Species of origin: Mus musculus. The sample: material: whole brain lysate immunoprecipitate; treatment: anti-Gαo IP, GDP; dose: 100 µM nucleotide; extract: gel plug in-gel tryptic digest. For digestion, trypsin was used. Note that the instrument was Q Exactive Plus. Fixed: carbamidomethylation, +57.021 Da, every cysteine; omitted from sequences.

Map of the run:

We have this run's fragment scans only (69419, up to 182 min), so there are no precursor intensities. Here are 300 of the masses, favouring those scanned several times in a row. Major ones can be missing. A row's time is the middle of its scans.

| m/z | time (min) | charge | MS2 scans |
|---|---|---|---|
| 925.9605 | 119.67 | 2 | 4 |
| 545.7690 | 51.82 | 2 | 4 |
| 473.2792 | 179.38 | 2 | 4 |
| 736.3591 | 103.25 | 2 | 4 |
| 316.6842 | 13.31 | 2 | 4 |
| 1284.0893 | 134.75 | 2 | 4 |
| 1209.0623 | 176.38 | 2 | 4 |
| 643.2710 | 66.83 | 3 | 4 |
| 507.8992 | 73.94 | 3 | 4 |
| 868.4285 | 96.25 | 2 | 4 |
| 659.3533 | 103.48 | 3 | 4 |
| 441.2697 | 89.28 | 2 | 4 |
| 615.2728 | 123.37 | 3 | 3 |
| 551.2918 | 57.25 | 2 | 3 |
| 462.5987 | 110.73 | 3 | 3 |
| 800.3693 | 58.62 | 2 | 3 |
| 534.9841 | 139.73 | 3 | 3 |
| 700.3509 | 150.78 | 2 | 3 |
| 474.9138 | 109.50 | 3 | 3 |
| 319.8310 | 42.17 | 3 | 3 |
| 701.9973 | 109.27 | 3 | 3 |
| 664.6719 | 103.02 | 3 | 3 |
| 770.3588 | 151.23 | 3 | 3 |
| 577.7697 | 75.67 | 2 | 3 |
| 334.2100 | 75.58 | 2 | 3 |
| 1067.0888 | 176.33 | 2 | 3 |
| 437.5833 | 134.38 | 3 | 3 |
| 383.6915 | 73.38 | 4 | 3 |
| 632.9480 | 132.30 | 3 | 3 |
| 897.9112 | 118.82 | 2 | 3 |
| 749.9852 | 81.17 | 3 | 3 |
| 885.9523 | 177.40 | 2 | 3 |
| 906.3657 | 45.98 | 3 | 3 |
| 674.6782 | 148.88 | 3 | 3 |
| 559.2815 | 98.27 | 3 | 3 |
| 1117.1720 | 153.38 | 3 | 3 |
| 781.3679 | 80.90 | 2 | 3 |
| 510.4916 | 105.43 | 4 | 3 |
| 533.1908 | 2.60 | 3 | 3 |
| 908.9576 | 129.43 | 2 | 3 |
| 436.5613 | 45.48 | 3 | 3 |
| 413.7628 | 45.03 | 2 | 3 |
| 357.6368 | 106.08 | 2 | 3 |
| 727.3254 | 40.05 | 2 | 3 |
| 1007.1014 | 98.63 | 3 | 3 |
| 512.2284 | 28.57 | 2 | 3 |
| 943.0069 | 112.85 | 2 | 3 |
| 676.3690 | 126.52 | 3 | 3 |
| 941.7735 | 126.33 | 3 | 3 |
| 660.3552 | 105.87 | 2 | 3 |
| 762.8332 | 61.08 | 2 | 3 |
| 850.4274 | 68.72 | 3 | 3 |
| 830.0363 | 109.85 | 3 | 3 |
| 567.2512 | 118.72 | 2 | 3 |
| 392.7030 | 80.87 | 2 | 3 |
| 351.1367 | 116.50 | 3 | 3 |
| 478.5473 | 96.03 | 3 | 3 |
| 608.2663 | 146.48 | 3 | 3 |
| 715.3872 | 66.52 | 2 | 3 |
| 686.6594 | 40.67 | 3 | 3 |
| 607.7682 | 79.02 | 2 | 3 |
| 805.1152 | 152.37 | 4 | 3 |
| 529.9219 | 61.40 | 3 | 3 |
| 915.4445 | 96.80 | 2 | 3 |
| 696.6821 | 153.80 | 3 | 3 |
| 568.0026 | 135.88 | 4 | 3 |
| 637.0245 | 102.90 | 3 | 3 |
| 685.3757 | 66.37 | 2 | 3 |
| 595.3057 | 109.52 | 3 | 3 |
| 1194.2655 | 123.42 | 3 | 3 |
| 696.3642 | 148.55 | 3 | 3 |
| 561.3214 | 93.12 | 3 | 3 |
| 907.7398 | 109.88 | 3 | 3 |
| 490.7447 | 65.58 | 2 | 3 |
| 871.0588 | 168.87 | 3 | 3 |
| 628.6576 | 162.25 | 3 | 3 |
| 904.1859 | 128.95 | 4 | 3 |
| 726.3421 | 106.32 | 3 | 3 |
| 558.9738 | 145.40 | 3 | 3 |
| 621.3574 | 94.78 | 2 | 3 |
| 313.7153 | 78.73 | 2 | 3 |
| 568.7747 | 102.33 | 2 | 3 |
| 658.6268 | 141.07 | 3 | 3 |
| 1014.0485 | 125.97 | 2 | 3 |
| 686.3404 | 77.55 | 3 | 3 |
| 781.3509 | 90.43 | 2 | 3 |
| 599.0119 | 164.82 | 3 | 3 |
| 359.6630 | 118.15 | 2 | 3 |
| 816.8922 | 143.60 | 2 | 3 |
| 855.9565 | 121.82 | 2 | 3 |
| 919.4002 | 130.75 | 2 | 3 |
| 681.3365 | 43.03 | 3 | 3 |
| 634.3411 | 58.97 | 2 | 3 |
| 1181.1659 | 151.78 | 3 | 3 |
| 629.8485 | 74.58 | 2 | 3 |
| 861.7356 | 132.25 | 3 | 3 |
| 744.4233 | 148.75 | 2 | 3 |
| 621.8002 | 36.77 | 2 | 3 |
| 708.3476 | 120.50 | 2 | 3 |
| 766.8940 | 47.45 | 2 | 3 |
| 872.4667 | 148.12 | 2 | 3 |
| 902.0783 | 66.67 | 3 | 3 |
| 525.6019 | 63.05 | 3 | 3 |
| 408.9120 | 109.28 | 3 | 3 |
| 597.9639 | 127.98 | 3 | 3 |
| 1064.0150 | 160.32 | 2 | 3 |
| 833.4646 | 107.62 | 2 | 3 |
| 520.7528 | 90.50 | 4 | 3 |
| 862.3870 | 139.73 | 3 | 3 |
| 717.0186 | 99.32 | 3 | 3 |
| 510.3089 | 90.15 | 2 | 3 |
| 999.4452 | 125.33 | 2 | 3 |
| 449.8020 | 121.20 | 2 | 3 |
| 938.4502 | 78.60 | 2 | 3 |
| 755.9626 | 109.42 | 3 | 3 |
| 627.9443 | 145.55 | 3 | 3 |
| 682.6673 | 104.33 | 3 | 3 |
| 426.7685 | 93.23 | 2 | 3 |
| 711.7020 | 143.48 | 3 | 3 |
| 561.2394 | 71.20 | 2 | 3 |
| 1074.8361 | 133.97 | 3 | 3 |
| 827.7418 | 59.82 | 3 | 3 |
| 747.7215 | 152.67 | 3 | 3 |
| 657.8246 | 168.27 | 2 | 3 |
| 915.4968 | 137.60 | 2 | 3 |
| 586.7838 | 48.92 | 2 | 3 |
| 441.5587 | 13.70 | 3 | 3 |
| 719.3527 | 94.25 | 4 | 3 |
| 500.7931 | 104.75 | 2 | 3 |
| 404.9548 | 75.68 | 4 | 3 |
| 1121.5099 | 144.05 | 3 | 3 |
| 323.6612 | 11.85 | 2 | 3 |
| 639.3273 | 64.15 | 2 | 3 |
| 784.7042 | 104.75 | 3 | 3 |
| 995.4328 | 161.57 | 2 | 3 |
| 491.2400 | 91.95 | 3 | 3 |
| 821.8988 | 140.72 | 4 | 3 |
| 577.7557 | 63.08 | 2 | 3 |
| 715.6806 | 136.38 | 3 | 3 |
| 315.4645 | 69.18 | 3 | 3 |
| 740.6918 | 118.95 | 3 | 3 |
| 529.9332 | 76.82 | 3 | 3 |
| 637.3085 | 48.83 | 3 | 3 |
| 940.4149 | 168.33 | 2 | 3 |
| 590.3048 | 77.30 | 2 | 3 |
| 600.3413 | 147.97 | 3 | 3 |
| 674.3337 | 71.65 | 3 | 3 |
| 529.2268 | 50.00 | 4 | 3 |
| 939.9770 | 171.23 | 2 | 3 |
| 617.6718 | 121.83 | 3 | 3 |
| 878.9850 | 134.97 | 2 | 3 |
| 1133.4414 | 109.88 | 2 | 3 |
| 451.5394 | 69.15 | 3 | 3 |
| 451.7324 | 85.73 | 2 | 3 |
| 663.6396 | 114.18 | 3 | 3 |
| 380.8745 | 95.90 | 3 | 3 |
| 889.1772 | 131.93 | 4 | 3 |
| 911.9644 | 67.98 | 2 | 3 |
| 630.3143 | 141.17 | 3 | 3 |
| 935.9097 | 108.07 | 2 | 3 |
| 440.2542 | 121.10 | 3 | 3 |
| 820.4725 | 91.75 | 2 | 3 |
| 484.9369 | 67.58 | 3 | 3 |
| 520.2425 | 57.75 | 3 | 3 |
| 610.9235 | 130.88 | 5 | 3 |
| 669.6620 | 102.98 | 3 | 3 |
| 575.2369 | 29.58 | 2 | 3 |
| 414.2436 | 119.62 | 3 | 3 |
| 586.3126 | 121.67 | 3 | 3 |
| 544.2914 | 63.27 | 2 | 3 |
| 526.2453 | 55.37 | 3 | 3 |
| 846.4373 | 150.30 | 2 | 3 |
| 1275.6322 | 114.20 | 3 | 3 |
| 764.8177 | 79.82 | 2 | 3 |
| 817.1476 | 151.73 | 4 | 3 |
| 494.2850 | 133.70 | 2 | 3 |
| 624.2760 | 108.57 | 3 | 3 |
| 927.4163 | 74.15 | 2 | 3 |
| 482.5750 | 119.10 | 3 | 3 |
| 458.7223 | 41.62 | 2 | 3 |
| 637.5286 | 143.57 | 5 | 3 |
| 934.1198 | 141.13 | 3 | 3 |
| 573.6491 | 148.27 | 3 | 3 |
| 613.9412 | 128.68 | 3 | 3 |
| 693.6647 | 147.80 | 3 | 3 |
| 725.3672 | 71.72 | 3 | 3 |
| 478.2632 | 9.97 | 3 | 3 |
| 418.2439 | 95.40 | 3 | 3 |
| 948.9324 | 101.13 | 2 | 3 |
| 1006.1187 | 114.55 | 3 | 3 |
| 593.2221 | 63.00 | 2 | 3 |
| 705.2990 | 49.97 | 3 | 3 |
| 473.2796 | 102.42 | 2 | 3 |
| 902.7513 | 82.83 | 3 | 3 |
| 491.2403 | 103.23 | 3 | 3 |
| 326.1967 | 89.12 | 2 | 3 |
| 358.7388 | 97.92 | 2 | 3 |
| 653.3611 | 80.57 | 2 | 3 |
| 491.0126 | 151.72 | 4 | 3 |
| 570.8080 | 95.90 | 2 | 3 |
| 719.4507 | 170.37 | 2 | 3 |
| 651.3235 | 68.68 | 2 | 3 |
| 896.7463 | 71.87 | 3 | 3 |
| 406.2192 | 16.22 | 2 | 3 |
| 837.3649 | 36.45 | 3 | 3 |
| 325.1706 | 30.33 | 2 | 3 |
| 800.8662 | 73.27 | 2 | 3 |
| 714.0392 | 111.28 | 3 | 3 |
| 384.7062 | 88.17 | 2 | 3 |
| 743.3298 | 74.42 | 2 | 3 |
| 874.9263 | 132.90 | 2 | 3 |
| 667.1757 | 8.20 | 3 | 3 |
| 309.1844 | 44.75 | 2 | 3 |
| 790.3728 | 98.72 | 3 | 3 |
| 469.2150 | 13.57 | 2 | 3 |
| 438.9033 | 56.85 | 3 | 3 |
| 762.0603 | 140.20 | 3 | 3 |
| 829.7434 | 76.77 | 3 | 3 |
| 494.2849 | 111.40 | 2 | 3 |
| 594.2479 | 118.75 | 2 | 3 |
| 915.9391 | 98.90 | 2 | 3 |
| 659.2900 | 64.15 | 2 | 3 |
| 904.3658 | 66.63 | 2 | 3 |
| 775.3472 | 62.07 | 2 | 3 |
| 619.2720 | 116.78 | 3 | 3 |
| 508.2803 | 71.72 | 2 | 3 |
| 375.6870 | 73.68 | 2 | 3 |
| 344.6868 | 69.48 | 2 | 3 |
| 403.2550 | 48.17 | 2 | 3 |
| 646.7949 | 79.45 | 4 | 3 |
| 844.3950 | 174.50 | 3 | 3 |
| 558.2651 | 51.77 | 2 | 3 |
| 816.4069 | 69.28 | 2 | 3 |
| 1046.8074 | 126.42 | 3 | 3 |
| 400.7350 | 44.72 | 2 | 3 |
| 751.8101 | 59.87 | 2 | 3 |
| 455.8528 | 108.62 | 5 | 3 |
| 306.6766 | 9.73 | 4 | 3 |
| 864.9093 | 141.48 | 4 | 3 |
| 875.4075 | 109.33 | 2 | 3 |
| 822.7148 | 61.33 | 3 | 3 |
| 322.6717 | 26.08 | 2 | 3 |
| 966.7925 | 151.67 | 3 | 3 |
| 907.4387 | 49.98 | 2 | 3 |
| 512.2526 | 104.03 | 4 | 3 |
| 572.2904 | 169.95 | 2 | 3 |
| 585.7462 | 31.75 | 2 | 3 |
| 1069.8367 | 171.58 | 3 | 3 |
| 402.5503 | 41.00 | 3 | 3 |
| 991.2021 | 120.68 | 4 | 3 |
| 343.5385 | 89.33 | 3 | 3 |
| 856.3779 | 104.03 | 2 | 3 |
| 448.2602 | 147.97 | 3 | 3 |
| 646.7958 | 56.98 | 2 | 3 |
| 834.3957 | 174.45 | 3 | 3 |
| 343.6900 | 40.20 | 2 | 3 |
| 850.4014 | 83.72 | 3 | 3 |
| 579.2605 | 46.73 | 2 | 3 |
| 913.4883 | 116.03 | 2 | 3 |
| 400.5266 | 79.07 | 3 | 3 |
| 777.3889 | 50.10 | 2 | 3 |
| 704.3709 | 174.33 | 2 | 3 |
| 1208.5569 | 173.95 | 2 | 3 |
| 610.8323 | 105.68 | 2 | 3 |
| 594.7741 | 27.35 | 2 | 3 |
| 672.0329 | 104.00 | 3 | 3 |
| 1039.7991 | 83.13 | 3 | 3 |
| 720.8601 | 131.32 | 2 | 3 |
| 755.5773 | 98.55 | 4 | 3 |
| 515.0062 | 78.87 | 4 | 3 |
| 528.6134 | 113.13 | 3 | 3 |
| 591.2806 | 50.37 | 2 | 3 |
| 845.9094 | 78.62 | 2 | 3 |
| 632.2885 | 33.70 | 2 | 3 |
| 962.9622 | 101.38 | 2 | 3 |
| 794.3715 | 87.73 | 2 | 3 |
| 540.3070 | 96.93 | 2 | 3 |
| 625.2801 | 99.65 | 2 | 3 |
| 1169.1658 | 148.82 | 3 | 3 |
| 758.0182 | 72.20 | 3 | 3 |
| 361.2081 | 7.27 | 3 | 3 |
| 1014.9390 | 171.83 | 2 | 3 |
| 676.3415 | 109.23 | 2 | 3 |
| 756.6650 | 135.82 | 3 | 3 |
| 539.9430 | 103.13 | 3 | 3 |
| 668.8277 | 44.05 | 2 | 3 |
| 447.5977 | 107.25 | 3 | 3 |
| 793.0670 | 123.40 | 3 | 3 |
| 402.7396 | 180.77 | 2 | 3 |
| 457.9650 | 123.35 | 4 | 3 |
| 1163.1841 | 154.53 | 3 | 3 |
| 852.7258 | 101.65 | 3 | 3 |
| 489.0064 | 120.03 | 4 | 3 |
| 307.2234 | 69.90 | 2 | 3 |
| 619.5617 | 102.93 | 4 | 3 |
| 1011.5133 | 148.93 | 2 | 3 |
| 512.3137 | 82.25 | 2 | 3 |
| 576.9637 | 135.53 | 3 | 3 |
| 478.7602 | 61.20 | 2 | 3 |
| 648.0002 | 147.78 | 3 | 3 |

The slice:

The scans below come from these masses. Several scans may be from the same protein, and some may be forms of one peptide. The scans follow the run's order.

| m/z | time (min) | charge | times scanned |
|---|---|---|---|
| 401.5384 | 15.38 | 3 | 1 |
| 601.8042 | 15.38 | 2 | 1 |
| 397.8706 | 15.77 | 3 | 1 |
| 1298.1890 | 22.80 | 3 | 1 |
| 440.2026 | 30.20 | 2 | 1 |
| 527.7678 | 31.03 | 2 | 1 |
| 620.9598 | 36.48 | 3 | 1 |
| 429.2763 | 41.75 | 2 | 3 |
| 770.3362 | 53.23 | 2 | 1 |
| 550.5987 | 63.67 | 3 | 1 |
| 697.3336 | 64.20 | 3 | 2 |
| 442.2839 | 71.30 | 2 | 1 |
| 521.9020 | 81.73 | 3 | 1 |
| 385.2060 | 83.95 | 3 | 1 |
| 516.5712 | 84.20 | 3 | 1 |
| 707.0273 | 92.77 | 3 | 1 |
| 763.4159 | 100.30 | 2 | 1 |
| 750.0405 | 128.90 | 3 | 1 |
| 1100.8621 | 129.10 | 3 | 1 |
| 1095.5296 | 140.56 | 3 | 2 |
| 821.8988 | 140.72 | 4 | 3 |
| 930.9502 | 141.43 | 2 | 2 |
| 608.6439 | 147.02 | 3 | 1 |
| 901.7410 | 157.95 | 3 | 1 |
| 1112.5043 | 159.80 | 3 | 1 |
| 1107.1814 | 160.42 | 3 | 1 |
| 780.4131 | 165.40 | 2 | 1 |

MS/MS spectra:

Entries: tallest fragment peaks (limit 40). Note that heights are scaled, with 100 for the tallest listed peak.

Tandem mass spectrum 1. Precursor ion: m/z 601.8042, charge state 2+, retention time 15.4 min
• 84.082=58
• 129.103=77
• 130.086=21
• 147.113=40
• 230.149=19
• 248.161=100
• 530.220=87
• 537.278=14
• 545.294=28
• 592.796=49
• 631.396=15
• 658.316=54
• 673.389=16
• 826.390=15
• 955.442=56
Candidate sequences: {"EREDKPAETK": "99%"}
From: LIM domain and actin-binding protein 1 (Lima1, Q9ERG0)
Peak annotations: y2 = 248.16, b4 = 530.22, y1-18 = 129.10, imm(K-17) = 84.08, b8 = 955.44, b5 = 658.32, p-18^2 = 592.80, y1 = 147.11, y5 = 545.29, y1-17 = 130.09, y2-18 = 230.15, y6 = 673.39, y9^2 = 537.28

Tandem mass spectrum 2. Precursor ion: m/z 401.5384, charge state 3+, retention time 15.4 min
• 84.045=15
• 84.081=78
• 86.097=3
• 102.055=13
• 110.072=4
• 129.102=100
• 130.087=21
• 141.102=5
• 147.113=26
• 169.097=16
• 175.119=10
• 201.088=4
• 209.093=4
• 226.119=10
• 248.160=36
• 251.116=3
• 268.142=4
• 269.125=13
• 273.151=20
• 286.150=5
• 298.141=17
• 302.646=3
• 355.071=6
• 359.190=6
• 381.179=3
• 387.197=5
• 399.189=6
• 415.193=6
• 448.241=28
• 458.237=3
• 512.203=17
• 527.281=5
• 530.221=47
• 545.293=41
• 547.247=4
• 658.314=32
Same neutral mass as scan 1, at another charge and at about the same time. Recurring here: scan 1's b4, b5, y1, y2 and y5.
Candidate sequences: {"EREDKPAETK": "99%"}
From: LIM domain and actin-binding protein 1 (Lima1, Q9ERG0)
Peak annotations: y1-18 = 129.10, imm(K-17) = 84.08, b4 = 530.22, y5 = 545.29, y2 = 248.16, b5 = 658.31, y4 = 448.24, y1 = 147.11, y1-17 = 130.09, y5^2 = 273.15, b4-18 = 512.20, internal PAE = 298.14, internal PA = 169.10, imm(E-18) = 84.05, b2-17 = 269.13, a1 = 102.06, y3-18 = 359.19, internal PAET = 399.19, b3 = 415.19, b2 = 286.15, y5-18 = 527.28, internal PA-28 = 141.10, a3 = 387.20, b2-18 = 268.14, internal AE = 201.09

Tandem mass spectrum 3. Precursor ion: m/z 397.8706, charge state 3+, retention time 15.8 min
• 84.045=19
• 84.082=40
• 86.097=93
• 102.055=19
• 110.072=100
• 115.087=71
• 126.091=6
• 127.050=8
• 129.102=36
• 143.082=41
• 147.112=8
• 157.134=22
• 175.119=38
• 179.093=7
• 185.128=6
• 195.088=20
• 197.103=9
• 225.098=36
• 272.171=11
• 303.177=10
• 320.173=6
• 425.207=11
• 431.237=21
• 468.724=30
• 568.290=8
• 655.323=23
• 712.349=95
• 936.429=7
Candidate sequences: {"AALSHGSHQQR": "99%"}
From: Neuronal pentraxin receptor (Nptxr, Q99J85)
Peak annotations: imm(H) = 110.07, y6 = 712.35, imm(L/I) = 86.10, a2 = 115.09, b2 = 143.08, y1 = 175.12, internal SH = 225.10, y8^2 = 468.72, y5 = 655.32, internal AL-28 = 157.13, y3 = 431.24, internal HG = 195.09, imm(Q-17) = 84.05, y7^2 = 425.21, y2 = 303.18, internal SH-28 = 197.10, y4 = 568.29, y8 = 936.43, internal AL = 185.13

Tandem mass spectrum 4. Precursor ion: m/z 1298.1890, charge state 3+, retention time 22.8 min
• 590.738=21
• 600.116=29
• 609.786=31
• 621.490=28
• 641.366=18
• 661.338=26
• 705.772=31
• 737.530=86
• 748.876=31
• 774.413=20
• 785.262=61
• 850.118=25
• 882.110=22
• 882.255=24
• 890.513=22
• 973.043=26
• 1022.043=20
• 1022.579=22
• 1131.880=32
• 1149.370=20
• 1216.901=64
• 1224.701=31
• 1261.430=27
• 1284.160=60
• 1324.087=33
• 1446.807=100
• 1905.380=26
Candidate sequences: no peptide assigned

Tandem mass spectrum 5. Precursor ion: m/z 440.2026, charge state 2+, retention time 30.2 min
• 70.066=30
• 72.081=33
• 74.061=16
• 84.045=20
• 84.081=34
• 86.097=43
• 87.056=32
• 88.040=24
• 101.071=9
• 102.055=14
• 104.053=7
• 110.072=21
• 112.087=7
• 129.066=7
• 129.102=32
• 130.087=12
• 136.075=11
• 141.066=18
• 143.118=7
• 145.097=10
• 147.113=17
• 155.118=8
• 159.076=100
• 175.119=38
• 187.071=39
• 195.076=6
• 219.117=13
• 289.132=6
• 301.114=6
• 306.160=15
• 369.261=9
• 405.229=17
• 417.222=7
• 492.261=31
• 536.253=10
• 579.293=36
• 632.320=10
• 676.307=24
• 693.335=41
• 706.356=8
Candidate sequences: {"DANSSVMR": "99%"}
From: Transportin-3 (Tnpo3, Q6P2B1)
Peak annotations: a2 = 159.08, y6 = 693.34, b2 = 187.07, y1 = 175.12, y5 = 579.29, imm(V) = 72.08, imm(N) = 87.06, y4 = 492.26, a1 = 88.04, y6-17 = 676.31, y3 = 405.23, y2 = 306.16, imm(M) = 104.05, imm(R-17) = 112.09, y2-17 = 289.13, b3 = 301.11

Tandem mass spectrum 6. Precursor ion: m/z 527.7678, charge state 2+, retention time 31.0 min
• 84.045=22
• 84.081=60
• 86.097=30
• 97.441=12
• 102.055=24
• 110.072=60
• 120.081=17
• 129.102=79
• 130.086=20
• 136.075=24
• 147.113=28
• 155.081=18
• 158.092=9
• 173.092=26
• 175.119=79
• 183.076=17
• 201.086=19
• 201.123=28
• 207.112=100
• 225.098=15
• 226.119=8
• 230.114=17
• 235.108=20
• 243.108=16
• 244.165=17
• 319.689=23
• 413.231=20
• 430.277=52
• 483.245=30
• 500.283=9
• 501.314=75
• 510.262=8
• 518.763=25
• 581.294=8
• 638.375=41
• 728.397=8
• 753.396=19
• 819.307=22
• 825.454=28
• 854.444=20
Candidate sequences: {"EATDHAAALR": "99%"}
From: Kazrin (Kazn, Q69ZS8)
Peak annotations: y1 = 175.12, y5 = 501.31, imm(H) = 110.07, y4 = 430.28, y6 = 638.38, imm(L/I) = 86.10, a2 = 173.09, p-18^2 = 518.76, a1 = 102.06, y6^2 = 319.69, imm(E-18) = 84.05, y8 = 854.44, y7 = 753.40, b2 = 201.09, b2-18 = 183.08, y1-17 = 158.09

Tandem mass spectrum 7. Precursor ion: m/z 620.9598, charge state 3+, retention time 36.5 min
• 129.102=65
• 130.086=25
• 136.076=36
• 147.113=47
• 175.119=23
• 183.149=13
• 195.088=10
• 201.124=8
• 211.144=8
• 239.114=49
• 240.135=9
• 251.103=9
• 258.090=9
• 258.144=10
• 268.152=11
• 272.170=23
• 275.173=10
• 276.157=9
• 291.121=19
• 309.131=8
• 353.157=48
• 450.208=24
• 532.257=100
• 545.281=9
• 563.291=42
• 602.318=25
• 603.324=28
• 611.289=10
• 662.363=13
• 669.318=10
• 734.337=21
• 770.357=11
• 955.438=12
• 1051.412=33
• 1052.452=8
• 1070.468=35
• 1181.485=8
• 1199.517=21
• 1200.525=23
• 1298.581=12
Candidate sequences: {"HTNPIVEN[+0.9840]GQTHPCQK": "99%"}
From: Transportin-3 (Tnpo3, Q6P2B1)
Peak annotations: y4 = 532.26, y1-18 = 129.10, b2 = 239.11, b3 = 353.16, y1 = 147.11, b5 = 563.29, y9 = 1070.47, y1-17 = 130.09, b4 = 450.21, y10+i = 1200.53, y10 = 1199.52, internal PI-28 = 183.15, b6 = 662.36, y11 = 1298.58, y8 = 955.44, y6 = 770.36, y2-17 = 258.14, y2 = 275.17, y5 = 669.32, b5-18 = 545.28, internal PC = 258.09, y10-18 = 1181.49, internal PI = 211.14, y9-18 = 1052.45

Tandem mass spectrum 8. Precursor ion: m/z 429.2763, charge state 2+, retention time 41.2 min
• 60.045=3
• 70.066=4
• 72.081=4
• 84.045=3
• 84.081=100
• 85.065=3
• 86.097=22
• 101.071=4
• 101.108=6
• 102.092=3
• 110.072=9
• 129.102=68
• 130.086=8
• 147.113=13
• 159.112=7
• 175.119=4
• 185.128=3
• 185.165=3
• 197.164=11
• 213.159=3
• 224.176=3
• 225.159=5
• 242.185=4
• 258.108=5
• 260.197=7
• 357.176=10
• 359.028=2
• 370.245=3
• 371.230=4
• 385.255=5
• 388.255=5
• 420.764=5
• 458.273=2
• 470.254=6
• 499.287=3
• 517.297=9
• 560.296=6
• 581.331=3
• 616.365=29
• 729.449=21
Candidate sequences: {"KLVEQLK": "99%"}
From: Guanine nucleotide-binding protein G(I)/G(S)/G(O) subunit gamma-2 (Gng2, P63213) (or a close relative)
Peak annotations: imm(K-17) = 84.08, y1-18 = 129.10, y5 = 616.37, imm(L/I) = 86.10, y6 = 729.45, y1 = 147.11, internal VEQ = 357.18, y4 = 517.30, y1-17 = 130.09, y2 = 260.20, a1 = 101.11, y3 = 388.26, p-17^2 = 420.76, b2-17 = 225.16, imm(V) = 72.08, imm(Q) = 101.07, y3-17 = 371.23, b2 = 242.19, y4-18 = 499.29, y3-18 = 370.25, b5-17 = 581.33, imm(E-18) = 84.05, b2-18 = 224.18

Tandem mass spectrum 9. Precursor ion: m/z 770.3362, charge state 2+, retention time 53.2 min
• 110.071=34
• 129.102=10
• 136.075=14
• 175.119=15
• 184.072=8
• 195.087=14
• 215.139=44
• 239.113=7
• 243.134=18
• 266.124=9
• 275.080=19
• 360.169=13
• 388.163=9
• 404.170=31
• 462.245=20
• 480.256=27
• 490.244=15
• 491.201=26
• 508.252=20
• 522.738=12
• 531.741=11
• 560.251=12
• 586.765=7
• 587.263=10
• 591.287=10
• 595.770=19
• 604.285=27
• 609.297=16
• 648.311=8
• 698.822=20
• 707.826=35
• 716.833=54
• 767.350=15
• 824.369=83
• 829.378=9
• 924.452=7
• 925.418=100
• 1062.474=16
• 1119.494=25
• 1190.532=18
Candidate sequences: no peptide assigned

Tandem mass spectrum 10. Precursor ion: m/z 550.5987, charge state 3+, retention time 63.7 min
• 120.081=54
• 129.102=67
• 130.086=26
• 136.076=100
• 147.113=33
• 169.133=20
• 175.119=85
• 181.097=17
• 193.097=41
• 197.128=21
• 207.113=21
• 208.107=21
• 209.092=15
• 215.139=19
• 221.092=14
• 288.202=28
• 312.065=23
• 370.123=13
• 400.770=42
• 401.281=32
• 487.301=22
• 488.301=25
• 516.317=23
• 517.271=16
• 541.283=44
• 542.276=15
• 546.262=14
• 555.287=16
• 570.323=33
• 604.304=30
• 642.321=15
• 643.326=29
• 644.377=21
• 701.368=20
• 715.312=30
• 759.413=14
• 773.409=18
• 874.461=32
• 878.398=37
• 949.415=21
Candidate sequences: {"KAAADLMAYCEAHAK": "90%"}
From: Guanine nucleotide-binding protein G(I)/G(S)/G(O) subunit gamma-2 (Gng2, P63213)
Peak annotations: imm(Y) = 136.08, y1-18 = 129.10, y7 = 878.40, b6 = 570.32, y1 = 147.11, y6 = 715.31, y1-17 = 130.09, y8 = 949.42, b7 = 701.37, y5 = 555.29

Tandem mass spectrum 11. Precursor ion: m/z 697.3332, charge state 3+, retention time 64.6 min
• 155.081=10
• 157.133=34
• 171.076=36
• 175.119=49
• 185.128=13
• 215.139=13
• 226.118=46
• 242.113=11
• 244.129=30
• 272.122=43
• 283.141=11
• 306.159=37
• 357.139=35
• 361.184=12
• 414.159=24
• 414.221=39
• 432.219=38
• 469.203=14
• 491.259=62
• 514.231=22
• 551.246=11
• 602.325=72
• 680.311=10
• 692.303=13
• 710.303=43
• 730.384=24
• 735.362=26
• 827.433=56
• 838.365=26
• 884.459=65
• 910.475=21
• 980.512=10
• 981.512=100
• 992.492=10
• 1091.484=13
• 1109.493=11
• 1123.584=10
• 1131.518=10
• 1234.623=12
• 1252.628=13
Candidate sequences: {"GSPGADGPAGSPGTPGPQGIAGQ[+0.9840]R": "90%"}
From: Collagen alpha-1(I) chain (Col1a1, P11087)
Peak annotations: y10 = 981.51, y6 = 602.33, y9 = 884.46, y10^2 = 491.26, y8 = 827.43, y1 = 175.12, internal PQ = 226.12, b9 = 710.30, y8^2 = 414.22, y4 = 432.22, internal IA-28 = 157.13, y7 = 730.38, internal IA = 185.13, b14-18 = 1091.48, b9-18 = 692.30, y3 = 361.18, b3 = 242.11, b14 = 1109.49, internal GPQ = 283.14, internal PG = 155.08

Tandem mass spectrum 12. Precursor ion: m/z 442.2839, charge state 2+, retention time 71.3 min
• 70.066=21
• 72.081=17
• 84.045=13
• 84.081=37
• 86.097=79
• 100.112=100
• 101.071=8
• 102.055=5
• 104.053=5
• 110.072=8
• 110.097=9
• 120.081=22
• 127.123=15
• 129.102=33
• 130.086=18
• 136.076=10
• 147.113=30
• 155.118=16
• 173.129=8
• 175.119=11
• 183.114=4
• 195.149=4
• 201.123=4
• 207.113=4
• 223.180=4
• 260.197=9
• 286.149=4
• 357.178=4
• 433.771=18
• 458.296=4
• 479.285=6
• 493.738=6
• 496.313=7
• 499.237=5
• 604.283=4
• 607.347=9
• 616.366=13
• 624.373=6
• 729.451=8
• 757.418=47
Relative to scan 8, the neutral mass is about 26.02 Da heavier. Recurring here: scan 8's y1, y2, y5 and y6.
Candidate sequences: {"[+26.0157]-KLVEQLK": "90%"}
From: Guanine nucleotide-binding protein G(I)/G(S)/G(O) subunit gamma-2 (Gng2, P63213) (or a close relative)
Peak annotations: imm(L/I) = 86.10, imm(K-17) = 84.08, y1-18 = 129.10, y1 = 147.11, y1-17 = 130.09, p-17^2 = 433.77, imm(V) = 72.08, b1 = 155.12, a1 = 127.12, imm(E-18) = 84.05, y5 = 616.37, b5-17 = 607.35, y2 = 260.20, imm(Q) = 101.07, y6 = 729.45, b4 = 496.31, b4-17 = 479.29, b5 = 624.37, imm(E) = 102.06, internal VEQ = 357.18

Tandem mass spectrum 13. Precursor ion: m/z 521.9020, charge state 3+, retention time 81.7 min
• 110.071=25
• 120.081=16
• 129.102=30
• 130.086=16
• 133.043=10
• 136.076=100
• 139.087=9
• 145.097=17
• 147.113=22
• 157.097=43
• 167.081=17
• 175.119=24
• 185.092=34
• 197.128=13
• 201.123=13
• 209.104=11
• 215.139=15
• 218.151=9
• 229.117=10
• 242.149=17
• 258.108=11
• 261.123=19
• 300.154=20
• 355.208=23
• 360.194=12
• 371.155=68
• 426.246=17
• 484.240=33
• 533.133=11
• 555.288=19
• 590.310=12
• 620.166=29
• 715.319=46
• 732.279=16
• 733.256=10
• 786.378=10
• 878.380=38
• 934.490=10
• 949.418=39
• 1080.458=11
Against scan 10, this peptide measures about 86.09 Da lighter. Shared peaks include scan 10's y1, y5, y6, y7 and y8. Moved by the same mass: scan 10's b6 to 484.24 (b5 here).
Candidate sequences: {"[+42.0106]-AAADLMAYCEAHAK": "90%"}
From: Guanine nucleotide-binding protein G(I)/G(S)/G(O) subunit gamma-2 (Gng2, P63213)
Peak annotations: imm(Y) = 136.08, b4 = 371.16, y6 = 715.32, a2 = 157.10, y8 = 949.42, y7 = 878.38, b2 = 185.09, b5 = 484.24, y1-18 = 129.10, imm(H) = 110.07, y3 = 355.21, y1 = 147.11, internal ADL = 300.15, y5 = 555.29, b2-18 = 167.08, y4 = 426.25, y1-17 = 130.09, y2-17 = 201.12, y9 = 1080.46, internal AH = 209.10, internal AAD = 258.11, imm(C(cam)) = 133.04, internal DL = 229.12, y2 = 218.15

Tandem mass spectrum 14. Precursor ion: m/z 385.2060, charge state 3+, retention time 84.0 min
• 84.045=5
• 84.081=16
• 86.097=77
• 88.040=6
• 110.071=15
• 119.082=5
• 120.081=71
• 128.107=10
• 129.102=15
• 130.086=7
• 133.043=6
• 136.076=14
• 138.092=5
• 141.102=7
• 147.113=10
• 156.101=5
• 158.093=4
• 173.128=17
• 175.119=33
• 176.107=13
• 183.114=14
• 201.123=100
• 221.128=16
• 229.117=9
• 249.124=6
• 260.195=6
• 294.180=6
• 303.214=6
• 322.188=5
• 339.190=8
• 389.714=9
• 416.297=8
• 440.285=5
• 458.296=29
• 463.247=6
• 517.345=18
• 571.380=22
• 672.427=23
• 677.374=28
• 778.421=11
Candidate sequences: {"DLFTCTIKR": "99%"}
From: Cullin-associated NEDD8-dissociated protein 1 (Cand1, Q6ZQ38)
Peak annotations: a2 = 201.12, imm(L/I) = 86.10, imm(F) = 120.08, y1 = 175.12, y5 = 677.37, y4 = 517.35, imm(K-17) = 84.08, internal FT-28 = 221.13, y6 = 778.42, y6^2 = 389.71, b2 = 229.12, y5^2 = 339.19, y3 = 416.30, y2 = 303.21, internal FT = 249.12, imm(C(cam)) = 133.04, a1 = 88.04, y7^2 = 463.25, y1-17 = 158.09

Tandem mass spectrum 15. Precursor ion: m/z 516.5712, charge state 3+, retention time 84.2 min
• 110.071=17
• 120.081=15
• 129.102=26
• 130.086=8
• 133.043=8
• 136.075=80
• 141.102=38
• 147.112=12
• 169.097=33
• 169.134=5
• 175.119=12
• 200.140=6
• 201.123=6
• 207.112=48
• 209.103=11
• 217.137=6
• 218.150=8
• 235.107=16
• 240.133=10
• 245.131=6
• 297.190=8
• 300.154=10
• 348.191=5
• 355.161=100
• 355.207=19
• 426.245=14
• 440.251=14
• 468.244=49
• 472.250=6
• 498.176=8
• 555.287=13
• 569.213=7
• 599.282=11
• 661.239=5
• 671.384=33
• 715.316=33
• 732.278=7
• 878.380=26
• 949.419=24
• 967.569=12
Relative to scan 13, the neutral mass is about 15.99 Da lighter. Shared peaks include scan 13's y1, y2, y3, y4, y5, y6, y7 and y8. Moved by the same mass: that scan's b2 to 169.10, b4 to 355.16, b5 to 468.24.
Candidate sequences: {"[+26.0157]-AAADLMAYCEAHAK": "90%"}
From: Guanine nucleotide-binding protein G(I)/G(S)/G(O) subunit gamma-2 (Gng2, P63213)
Peak annotations: b4 = 355.16, imm(Y) = 136.08, b5 = 468.24, internal AY-28 = 207.11, a2 = 141.10, b2 = 169.10, y6 = 715.32, y7 = 878.38, y1-18 = 129.10, y8 = 949.42, y3 = 355.21, imm(H) = 110.07, internal AY = 235.11, y4 = 426.25, a5 = 440.25, y5 = 555.29, y1 = 147.11, internal AH = 209.10, b6 = 599.28, internal ADL = 300.15, b3 = 240.13, y2 = 218.15, imm(C(cam)) = 133.04, y1-17 = 130.09, internal CEAH = 498.18, internal LM = 245.13, y2-17 = 201.12, y2-18 = 200.14, internal LM-28 = 217.14

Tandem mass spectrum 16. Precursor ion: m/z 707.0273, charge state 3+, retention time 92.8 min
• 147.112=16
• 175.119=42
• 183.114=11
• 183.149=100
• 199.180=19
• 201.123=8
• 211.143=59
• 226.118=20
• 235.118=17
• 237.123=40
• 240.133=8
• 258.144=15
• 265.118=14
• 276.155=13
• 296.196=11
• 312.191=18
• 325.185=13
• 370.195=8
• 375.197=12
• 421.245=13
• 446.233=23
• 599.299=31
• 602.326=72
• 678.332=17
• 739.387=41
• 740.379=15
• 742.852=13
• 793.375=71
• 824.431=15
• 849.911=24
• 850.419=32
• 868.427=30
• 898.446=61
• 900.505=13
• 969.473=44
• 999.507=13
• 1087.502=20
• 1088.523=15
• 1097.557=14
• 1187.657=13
Candidate sequences: {"[-17.0265]-QVIPLTEEEKTEHGVAAER": "99%"}
From: Acyl-coenzyme A thioesterase 11 (Acot11, Q8VHQ9)
Peak annotations: internal IP-28 = 183.15, y6 = 602.33, y14^2 = 793.38, y16^2 = 898.45, internal IP = 211.14, y9 = 969.47, y1 = 175.12, y7 = 739.39, y8-18 = 850.42, y16^3 = 599.30, y8 = 868.43, y15^2 = 849.91, y4 = 446.23, internal PLT = 312.19, y12^2 = 678.33, internal EK = 258.14, y13^2 = 742.85, b4 = 421.25, y3 = 375.20, a3 = 296.20, a2 = 183.11, internal EK-18 = 240.13, y7^2 = 370.20

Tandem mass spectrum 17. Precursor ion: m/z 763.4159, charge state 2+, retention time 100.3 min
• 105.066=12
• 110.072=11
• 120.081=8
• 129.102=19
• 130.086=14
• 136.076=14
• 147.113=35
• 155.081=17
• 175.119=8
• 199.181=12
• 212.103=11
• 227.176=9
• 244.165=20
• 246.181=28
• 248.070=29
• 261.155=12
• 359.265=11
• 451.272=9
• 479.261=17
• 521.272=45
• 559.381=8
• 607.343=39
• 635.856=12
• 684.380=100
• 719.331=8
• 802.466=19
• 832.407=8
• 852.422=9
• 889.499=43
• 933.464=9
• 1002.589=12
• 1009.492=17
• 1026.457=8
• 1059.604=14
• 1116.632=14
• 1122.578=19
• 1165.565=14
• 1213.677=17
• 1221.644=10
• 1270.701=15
Candidate sequences: {"ASPGPGGLSGGESLLVK": "99%"}
From: Striatin-4 (Strn4, P58404)
Peak annotations: y15^2 = 684.38, y9 = 889.50, y13^2 = 607.34, y1 = 147.11, y2 = 246.18, y8 = 802.47, y1-18 = 129.10, y13 = 1213.68, internal PGPGGL = 479.26, internal PG = 155.08, y14 = 1270.70, y11 = 1059.60, y1-17 = 130.09, y12 = 1116.63, internal LL-28 = 199.18, y14^2 = 635.86, y10 = 1002.59, y3 = 359.27, internal GPG = 212.10, internal LL = 227.18, y5 = 559.38

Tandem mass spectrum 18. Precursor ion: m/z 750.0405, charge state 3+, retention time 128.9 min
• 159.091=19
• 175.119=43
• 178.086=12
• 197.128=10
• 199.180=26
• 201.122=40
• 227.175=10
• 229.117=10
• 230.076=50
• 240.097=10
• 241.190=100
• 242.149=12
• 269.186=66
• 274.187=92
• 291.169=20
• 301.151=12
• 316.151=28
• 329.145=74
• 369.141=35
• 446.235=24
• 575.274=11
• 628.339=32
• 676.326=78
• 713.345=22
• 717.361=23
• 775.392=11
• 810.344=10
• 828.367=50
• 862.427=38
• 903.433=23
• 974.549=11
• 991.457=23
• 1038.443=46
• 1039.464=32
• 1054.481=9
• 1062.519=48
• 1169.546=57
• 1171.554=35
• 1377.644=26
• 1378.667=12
Candidate sequences: {"NDVITVQTPAFAESVTEGDVR": "99%"}
From: Dihydrolipoyllysine-residue succinyltransferase component of 2-oxoglutarate dehydrogenase complex, mitochondrial (Dlst, Q9D2G2)
Peak annotations: y2 = 274.19, y6 = 676.33, b3 = 329.15, b2 = 230.08, y1 = 175.12, internal TV = 201.12, y8 = 862.43, internal ESV = 316.15, y13 = 1377.64, y4 = 446.24, y9 = 991.46, a3 = 301.15, y5 = 575.27, y7 = 775.39

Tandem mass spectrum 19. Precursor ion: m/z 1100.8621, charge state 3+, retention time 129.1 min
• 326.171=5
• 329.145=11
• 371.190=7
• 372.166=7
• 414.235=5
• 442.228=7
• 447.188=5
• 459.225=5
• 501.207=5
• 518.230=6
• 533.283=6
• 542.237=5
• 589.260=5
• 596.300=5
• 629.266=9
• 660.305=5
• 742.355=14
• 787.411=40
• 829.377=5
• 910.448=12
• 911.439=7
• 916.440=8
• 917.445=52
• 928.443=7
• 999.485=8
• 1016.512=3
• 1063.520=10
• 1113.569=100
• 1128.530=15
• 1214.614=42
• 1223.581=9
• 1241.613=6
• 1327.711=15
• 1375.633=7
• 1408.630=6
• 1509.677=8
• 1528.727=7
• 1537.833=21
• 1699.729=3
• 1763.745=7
Candidate sequences: {"AAADLM[+15.9949]AYCEAHAKEDPLLTPVPASENPFR": "90%"}
From: Guanine nucleotide-binding protein G(I)/G(S)/G(O) subunit gamma-2 (Gng2, P63213)
Peak annotations: y10 = 1113.57, y8 = 917.45, y11 = 1214.61, y14 = 1537.83, y12 = 1327.71, b4 = 329.15, y9-17 = 999.49, b26-18^2 = 1375.63, b5 = 442.23, b16 = 1763.75, internal AADL = 371.19, y4 = 533.28, y8^2 = 459.23, internal ADLM[+15.9949] = 447.19, b7 = 660.31, b6 = 589.26, b7-64 = 596.30, internal DPL = 326.17, a5 = 414.24, y9 = 1016.51, b16-64 = 1699.73

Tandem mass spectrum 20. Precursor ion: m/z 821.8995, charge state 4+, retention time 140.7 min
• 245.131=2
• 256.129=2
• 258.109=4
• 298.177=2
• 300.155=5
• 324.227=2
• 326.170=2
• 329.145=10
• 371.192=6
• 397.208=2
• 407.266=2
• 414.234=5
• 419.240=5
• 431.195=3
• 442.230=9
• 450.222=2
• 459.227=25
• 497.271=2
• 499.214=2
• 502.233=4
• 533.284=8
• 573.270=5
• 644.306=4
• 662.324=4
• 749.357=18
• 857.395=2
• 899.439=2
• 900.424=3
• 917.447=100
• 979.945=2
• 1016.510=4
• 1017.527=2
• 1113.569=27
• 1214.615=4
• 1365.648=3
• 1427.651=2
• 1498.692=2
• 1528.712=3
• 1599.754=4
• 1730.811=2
Compared with scan 19, the neutral mass is about 16.00 Da lighter. Recurring here: scan 19's b4, b5, y4, y8, y8^2, y9, y10 and y11. Shifted by that mass: scan 19's b6 to 573.27, b7 to 644.31.
Candidate sequences: {"AAADLMAYCEAHAKEDPLLTPVPASENPFR": "90%"}
From: Guanine nucleotide-binding protein G(I)/G(S)/G(O) subunit gamma-2 (Gng2, P63213)
Peak annotations: y8 = 917.45, y10 = 1113.57, y8^2 = 459.23, y6 = 749.36, b4 = 329.15, b5 = 442.23, y4 = 533.28, internal AADL = 371.19, y3 = 419.24, b6 = 573.27, a5 = 414.23, internal ADL = 300.16, y9 = 1016.51, b7 = 644.31, y11 = 1214.62, internal AAD = 258.11, y5 = 662.32, y8-17 = 900.42, internal ADLM = 431.20, internal TPV = 298.18, internal PLL = 324.23, y8-18^2 = 450.22, internal PAS = 256.13, internal DPL = 326.17, y8-18 = 899.44, internal PASEN = 499.21, internal LM = 245.13

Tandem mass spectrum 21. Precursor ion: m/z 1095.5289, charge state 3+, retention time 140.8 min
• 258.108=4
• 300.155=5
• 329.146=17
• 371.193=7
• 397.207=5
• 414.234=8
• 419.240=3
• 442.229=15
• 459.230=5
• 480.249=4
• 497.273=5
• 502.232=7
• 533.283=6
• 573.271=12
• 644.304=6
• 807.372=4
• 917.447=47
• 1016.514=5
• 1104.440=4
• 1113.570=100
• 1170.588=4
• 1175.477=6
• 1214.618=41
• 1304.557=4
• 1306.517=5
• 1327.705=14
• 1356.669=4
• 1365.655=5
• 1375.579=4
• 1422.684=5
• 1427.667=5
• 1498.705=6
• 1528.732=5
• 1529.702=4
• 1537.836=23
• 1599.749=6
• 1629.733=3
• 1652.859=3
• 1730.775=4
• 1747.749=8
The same neutral mass as scan 20, in a different charge state and at about the same time. Recurring here: that scan's b7, y3, y4, y8, y8^2, y9, y10 and y11.
Candidate sequences: {"AAADLMAYCEAHAKEDPLLTPVPASENPFR": "98%"}
From: Guanine nucleotide-binding protein G(I)/G(S)/G(O) subunit gamma-2 (Gng2, P63213)
Peak annotations: y10 = 1113.57, y8 = 917.45, y11 = 1214.62, y14 = 1537.84, b4 = 329.15, b5 = 442.23, y12 = 1327.71, b6 = 573.27, a5 = 414.23, b16 = 1747.75, internal AADL = 371.19, b7 = 644.30, y4 = 533.28, y8^2 = 459.23, y9 = 1016.51, internal ADL = 300.16, internal AAD = 258.11, y24^2 = 1356.67, b13 = 1375.58, b8 = 807.37, y15 = 1652.86, y3 = 419.24

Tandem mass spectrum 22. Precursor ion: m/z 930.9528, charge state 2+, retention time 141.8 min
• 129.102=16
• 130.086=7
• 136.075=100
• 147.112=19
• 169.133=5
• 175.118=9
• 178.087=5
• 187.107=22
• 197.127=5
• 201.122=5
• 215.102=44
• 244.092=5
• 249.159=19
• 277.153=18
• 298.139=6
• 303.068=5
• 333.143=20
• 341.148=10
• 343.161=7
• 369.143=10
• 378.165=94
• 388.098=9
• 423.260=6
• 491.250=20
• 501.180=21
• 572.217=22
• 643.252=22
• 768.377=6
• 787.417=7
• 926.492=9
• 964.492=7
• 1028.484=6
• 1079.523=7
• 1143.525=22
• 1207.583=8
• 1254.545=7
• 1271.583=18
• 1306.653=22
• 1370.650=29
Candidate sequences: {"DVYIVQDLM[+15.9949]ETDLYK": "99%"}
From: Mitogen-activated protein kinase 1 (Mapk1, P63085) (or a close relative)
Peak annotations: imm(Y) = 136.08, b3 = 378.17, b2 = 215.10, y11 = 1370.65, y9 = 1143.53, y11-64 = 1306.65, a2 = 187.11, b4 = 491.25, y1 = 147.11, internal YI-28 = 249.16, internal YI = 277.15, y10 = 1271.58, y1-18 = 129.10, y10-64 = 1207.58, internal VQD = 343.16, y8-64 = 964.49, y1-17 = 130.09, y9-64 = 1079.52, y10-17 = 1254.55, y3 = 423.26, y6 = 768.38, internal QD = 244.09

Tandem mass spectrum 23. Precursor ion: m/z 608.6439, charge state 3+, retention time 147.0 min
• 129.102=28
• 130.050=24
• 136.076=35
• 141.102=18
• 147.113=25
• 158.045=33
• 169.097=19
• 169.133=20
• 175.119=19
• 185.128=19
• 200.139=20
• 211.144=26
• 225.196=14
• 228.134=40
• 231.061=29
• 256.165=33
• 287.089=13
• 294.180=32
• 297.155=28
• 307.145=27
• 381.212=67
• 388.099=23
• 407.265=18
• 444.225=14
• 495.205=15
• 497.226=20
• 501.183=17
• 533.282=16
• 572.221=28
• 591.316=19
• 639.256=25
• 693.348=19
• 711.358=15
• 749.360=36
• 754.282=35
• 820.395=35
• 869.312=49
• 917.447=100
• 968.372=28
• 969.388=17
Relative to scan 21, this peptide measures about 1460.65 Da lighter. Recurring here: that scan's y4 and y8. Moved by the same mass: scan 21's b16 to 287.09 (b2 here).
Candidate sequences: {"[+42.0106]-EDPLLTPVPASENPFR": "85%"}
From: Guanine nucleotide-binding protein G(I)/G(S)/G(O) subunit gamma-2 (Gng2, P63213)
Peak annotations: y8 = 917.45, y6 = 749.36, y7 = 820.40, internal PVP = 294.18, b4 = 497.23, y1 = 175.12, b6-18 = 693.35, y4 = 533.28, b6 = 711.36, b2 = 287.09

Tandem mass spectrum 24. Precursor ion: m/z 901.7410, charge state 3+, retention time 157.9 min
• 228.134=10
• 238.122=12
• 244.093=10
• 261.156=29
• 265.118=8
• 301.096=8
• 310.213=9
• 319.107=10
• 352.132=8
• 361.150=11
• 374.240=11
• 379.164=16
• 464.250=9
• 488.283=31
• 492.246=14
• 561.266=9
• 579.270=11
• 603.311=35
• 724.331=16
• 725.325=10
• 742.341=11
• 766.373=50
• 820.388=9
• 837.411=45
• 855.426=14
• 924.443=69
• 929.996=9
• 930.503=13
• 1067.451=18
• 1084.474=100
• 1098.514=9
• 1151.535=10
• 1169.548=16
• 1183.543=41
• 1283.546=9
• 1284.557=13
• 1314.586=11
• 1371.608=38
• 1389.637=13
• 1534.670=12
Candidate sequences: {"YTNLSYIGEGAYGMVCSAYDNLNK": "99%"}
From: Mitogen-activated protein kinase 1 (Mapk1, P63085)
Peak annotations: y9 = 1084.47, y8 = 924.44, y6 = 766.37, y7 = 837.41, y10 = 1183.54, y12 = 1371.61, y5 = 603.31, y4 = 488.28, y2 = 261.16, y9-17 = 1067.45, b11 = 1169.55, b6-18 = 724.33, b3 = 379.16, b4 = 492.25, b7 = 855.43, b13 = 1389.64, y13 = 1534.67, b3-18 = 361.15, y11 = 1314.59, b6 = 742.34, y3 = 374.24, internal GEG = 244.09, internal CSA = 319.11, internal NL = 228.13, b11-18 = 1151.54, b10 = 1098.51, b5-18 = 561.27, y7-17 = 820.39, a4 = 464.25, internal CSA-18 = 301.10, b2 = 265.12, internal YGM = 352.13

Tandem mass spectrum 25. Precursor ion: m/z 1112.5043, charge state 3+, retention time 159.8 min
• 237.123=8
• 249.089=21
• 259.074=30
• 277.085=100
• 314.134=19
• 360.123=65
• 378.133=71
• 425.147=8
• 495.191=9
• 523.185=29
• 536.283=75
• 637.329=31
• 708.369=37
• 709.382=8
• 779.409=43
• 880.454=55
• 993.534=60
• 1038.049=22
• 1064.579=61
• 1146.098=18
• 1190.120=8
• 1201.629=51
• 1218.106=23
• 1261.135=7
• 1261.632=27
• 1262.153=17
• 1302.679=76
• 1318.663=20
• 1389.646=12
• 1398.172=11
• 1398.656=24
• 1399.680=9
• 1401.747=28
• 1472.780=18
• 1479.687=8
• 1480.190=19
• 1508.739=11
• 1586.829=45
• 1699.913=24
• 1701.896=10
Candidate sequences: {"M[+15.9949]ETYCNSGSTDTSSVINAVTHALTAATPYTR": "90%"}
From: D-beta-hydroxybutyrate dehydrogenase, mitochondrial (Bdh1, Q80XN0)
Peak annotations: b2 = 277.09, y12 = 1302.68, y4 = 536.28, b3 = 378.13, b3-18 = 360.12, y10 = 1064.58, y9 = 993.53, y8 = 880.45, y11 = 1201.63, y15 = 1586.83, y7 = 779.41, y6 = 708.37, y5 = 637.33, b2-18 = 259.07, b4-18 = 523.19, y13 = 1401.75, y16 = 1699.91, a2 = 249.09, y28^2+i = 1480.19, b3-64 = 314.13, y14 = 1472.78, y27-17^2 = 1389.65, y27^2 = 1398.17, internal TYC = 425.15, y28^2 = 1479.69, y25^2 = 1261.14

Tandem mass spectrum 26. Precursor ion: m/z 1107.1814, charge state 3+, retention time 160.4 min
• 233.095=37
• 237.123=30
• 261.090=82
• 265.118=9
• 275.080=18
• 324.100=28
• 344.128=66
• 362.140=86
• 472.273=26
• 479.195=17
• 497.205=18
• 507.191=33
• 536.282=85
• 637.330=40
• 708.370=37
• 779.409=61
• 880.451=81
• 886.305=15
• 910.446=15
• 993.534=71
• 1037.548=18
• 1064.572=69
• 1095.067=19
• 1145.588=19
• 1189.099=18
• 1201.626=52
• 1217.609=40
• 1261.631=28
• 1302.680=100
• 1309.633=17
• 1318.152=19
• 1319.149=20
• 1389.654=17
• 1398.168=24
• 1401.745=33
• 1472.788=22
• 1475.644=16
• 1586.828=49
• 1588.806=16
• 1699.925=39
Relative to scan 25, the neutral mass is about 15.97 Da lighter. Recurring here: that scan's y10, y11, y12, y13, y14, y15, y16 and y27^2.
Candidate sequences: {"METYCNSGSTDTSSVINAVTHALTAATPYTR": "99%"}
From: D-beta-hydroxybutyrate dehydrogenase, mitochondrial (Bdh1, Q80XN0)
Peak annotations: y12 = 1302.68, b3 = 362.14, y4 = 536.28, b2 = 261.09, y8 = 880.45, y9 = 993.53, y10 = 1064.57, b3-18 = 344.13, y7 = 779.41, y11 = 1201.63, y15 = 1586.83, y24^2 = 1217.61, y5 = 637.33, y16 = 1699.93, a2 = 233.10, y6 = 708.37, y13 = 1401.75, b4-18 = 507.19, internal TY-28 = 237.12, internal YC = 324.10, y27^2 = 1398.17, y14 = 1472.79, y22^2 = 1145.59, y26^2 = 1318.15, y21^2 = 1095.07, y20^2 = 1037.55, internal CN = 275.08, y23^2 = 1189.10, y26-17^2 = 1309.63, y27-17^2 = 1389.65, b7 = 886.31, internal TY = 265.12

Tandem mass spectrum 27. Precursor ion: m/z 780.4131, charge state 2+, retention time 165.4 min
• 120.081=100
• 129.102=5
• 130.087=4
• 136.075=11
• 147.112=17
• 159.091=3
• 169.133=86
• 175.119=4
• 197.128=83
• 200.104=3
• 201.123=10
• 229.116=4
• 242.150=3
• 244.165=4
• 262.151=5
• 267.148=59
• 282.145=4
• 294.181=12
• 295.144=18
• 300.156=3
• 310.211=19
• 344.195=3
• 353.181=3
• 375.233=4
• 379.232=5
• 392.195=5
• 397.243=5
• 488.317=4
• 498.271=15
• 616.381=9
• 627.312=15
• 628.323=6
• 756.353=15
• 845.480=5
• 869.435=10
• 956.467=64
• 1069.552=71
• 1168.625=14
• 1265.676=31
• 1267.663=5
Candidate sequences: {"FFPVISLEEGFFK": "99%"}
From: G protein-activated inward rectifier potassium channel 1 (Kcnj3, P63250)
Peak annotations: imm(F) = 120.08, internal PV-28 = 169.13, internal PV = 197.13, y9 = 1069.55, y8 = 956.47, a2 = 267.15, y11 = 1265.68, internal PVI = 310.21, b2 = 295.14, y1 = 147.11, y6 = 756.35, y5 = 627.31, y4 = 498.27, y10 = 1168.63, y2 = 294.18, y7 = 869.44, internal IS = 201.12, y1-18 = 129.10, internal PVIS = 397.24, b3 = 392.20, y1-17 = 130.09, internal FPV = 344.20

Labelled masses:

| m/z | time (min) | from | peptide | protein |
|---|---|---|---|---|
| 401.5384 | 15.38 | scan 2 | EREDKPAETK | Lima1 |
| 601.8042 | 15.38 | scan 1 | EREDKPAETK | Lima1 |
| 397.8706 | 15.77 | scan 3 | AALSHGSHQQR | Nptxr |
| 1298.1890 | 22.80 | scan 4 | not assigned | - |
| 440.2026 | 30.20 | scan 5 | DANSSVMR | Tnpo3 |
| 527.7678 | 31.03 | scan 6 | EATDHAAALR | Kazn |
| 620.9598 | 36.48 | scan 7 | HTNPIVEN[+0.9840]GQTHPCQK | Tnpo3 |
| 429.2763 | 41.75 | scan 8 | KLVEQLK | Gng2 (or a close relative) |
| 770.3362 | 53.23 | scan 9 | not assigned | - |
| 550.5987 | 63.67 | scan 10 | KAAADLMAYCEAHAK | Gng2 |
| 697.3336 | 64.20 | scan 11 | GSPGADGPAGSPGTPGPQGIAGQ[+0.9840]R | Col1a1 |
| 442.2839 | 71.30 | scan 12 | [+26.0157]-KLVEQLK | Gng2 (or a close relative) |
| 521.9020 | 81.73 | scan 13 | [+42.0106]-AAADLMAYCEAHAK | Gng2 |
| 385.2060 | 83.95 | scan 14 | DLFTCTIKR | Cand1 |
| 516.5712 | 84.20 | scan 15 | [+26.0157]-AAADLMAYCEAHAK | Gng2 |
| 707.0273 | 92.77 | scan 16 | [-17.0265]-QVIPLTEEEKTEHGVAAER | Acot11 |
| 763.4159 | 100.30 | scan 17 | ASPGPGGLSGGESLLVK | Strn4 |
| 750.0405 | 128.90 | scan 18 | NDVITVQTPAFAESVTEGDVR | Dlst |
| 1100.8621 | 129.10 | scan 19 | AAADLM[+15.9949]AYCEAHAKEDPLLTPVPASENPFR | Gng2 |
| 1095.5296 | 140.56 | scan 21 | AAADLMAYCEAHAKEDPLLTPVPASENPFR | Gng2 |
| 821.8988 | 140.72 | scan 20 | AAADLMAYCEAHAKEDPLLTPVPASENPFR | Gng2 |
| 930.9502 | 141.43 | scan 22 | DVYIVQDLM[+15.9949]ETDLYK | Mapk1 (or a close relative) |
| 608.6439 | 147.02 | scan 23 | [+42.0106]-EDPLLTPVPASENPFR | Gng2 |
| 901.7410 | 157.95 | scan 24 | YTNLSYIGEGAYGMVCSAYDNLNK | Mapk1 |
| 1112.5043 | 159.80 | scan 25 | M[+15.9949]ETYCNSGSTDTSSVINAVTHALTAATPYTR | Bdh1 |
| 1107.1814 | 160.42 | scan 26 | METYCNSGSTDTSSVINAVTHALTAATPYTR | Bdh1 |
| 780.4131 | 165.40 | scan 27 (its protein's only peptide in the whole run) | FFPVISLEEGFFK | Kcnj3 (rests on one peptide) |

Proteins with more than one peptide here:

- Scans 5 and 7: 2 peptides of Transportin-3 (Tnpo3, Q6P2B1). These scans cover residues 621-636 and 790-797 of its 923 residues.
- Scans 8, 10, 12, 13, 15, 19, 20, 21 and 23: 5 peptides of Guanine nucleotide-binding protein G(I)/G(S)/G(O) subunit gamma-2 (Gng2, P63213). These scans cover residues 14-20 and 32-62 of its 71 residues. 1 of the peptides could also come from a close relative.
- Scans 22 and 24: 2 peptides of Mitogen-activated protein kinase 1 (Mapk1, P63085). These scans cover residues 23-46 and 98-112 of its 358 residues. 1 of the peptides could also come from a close relative.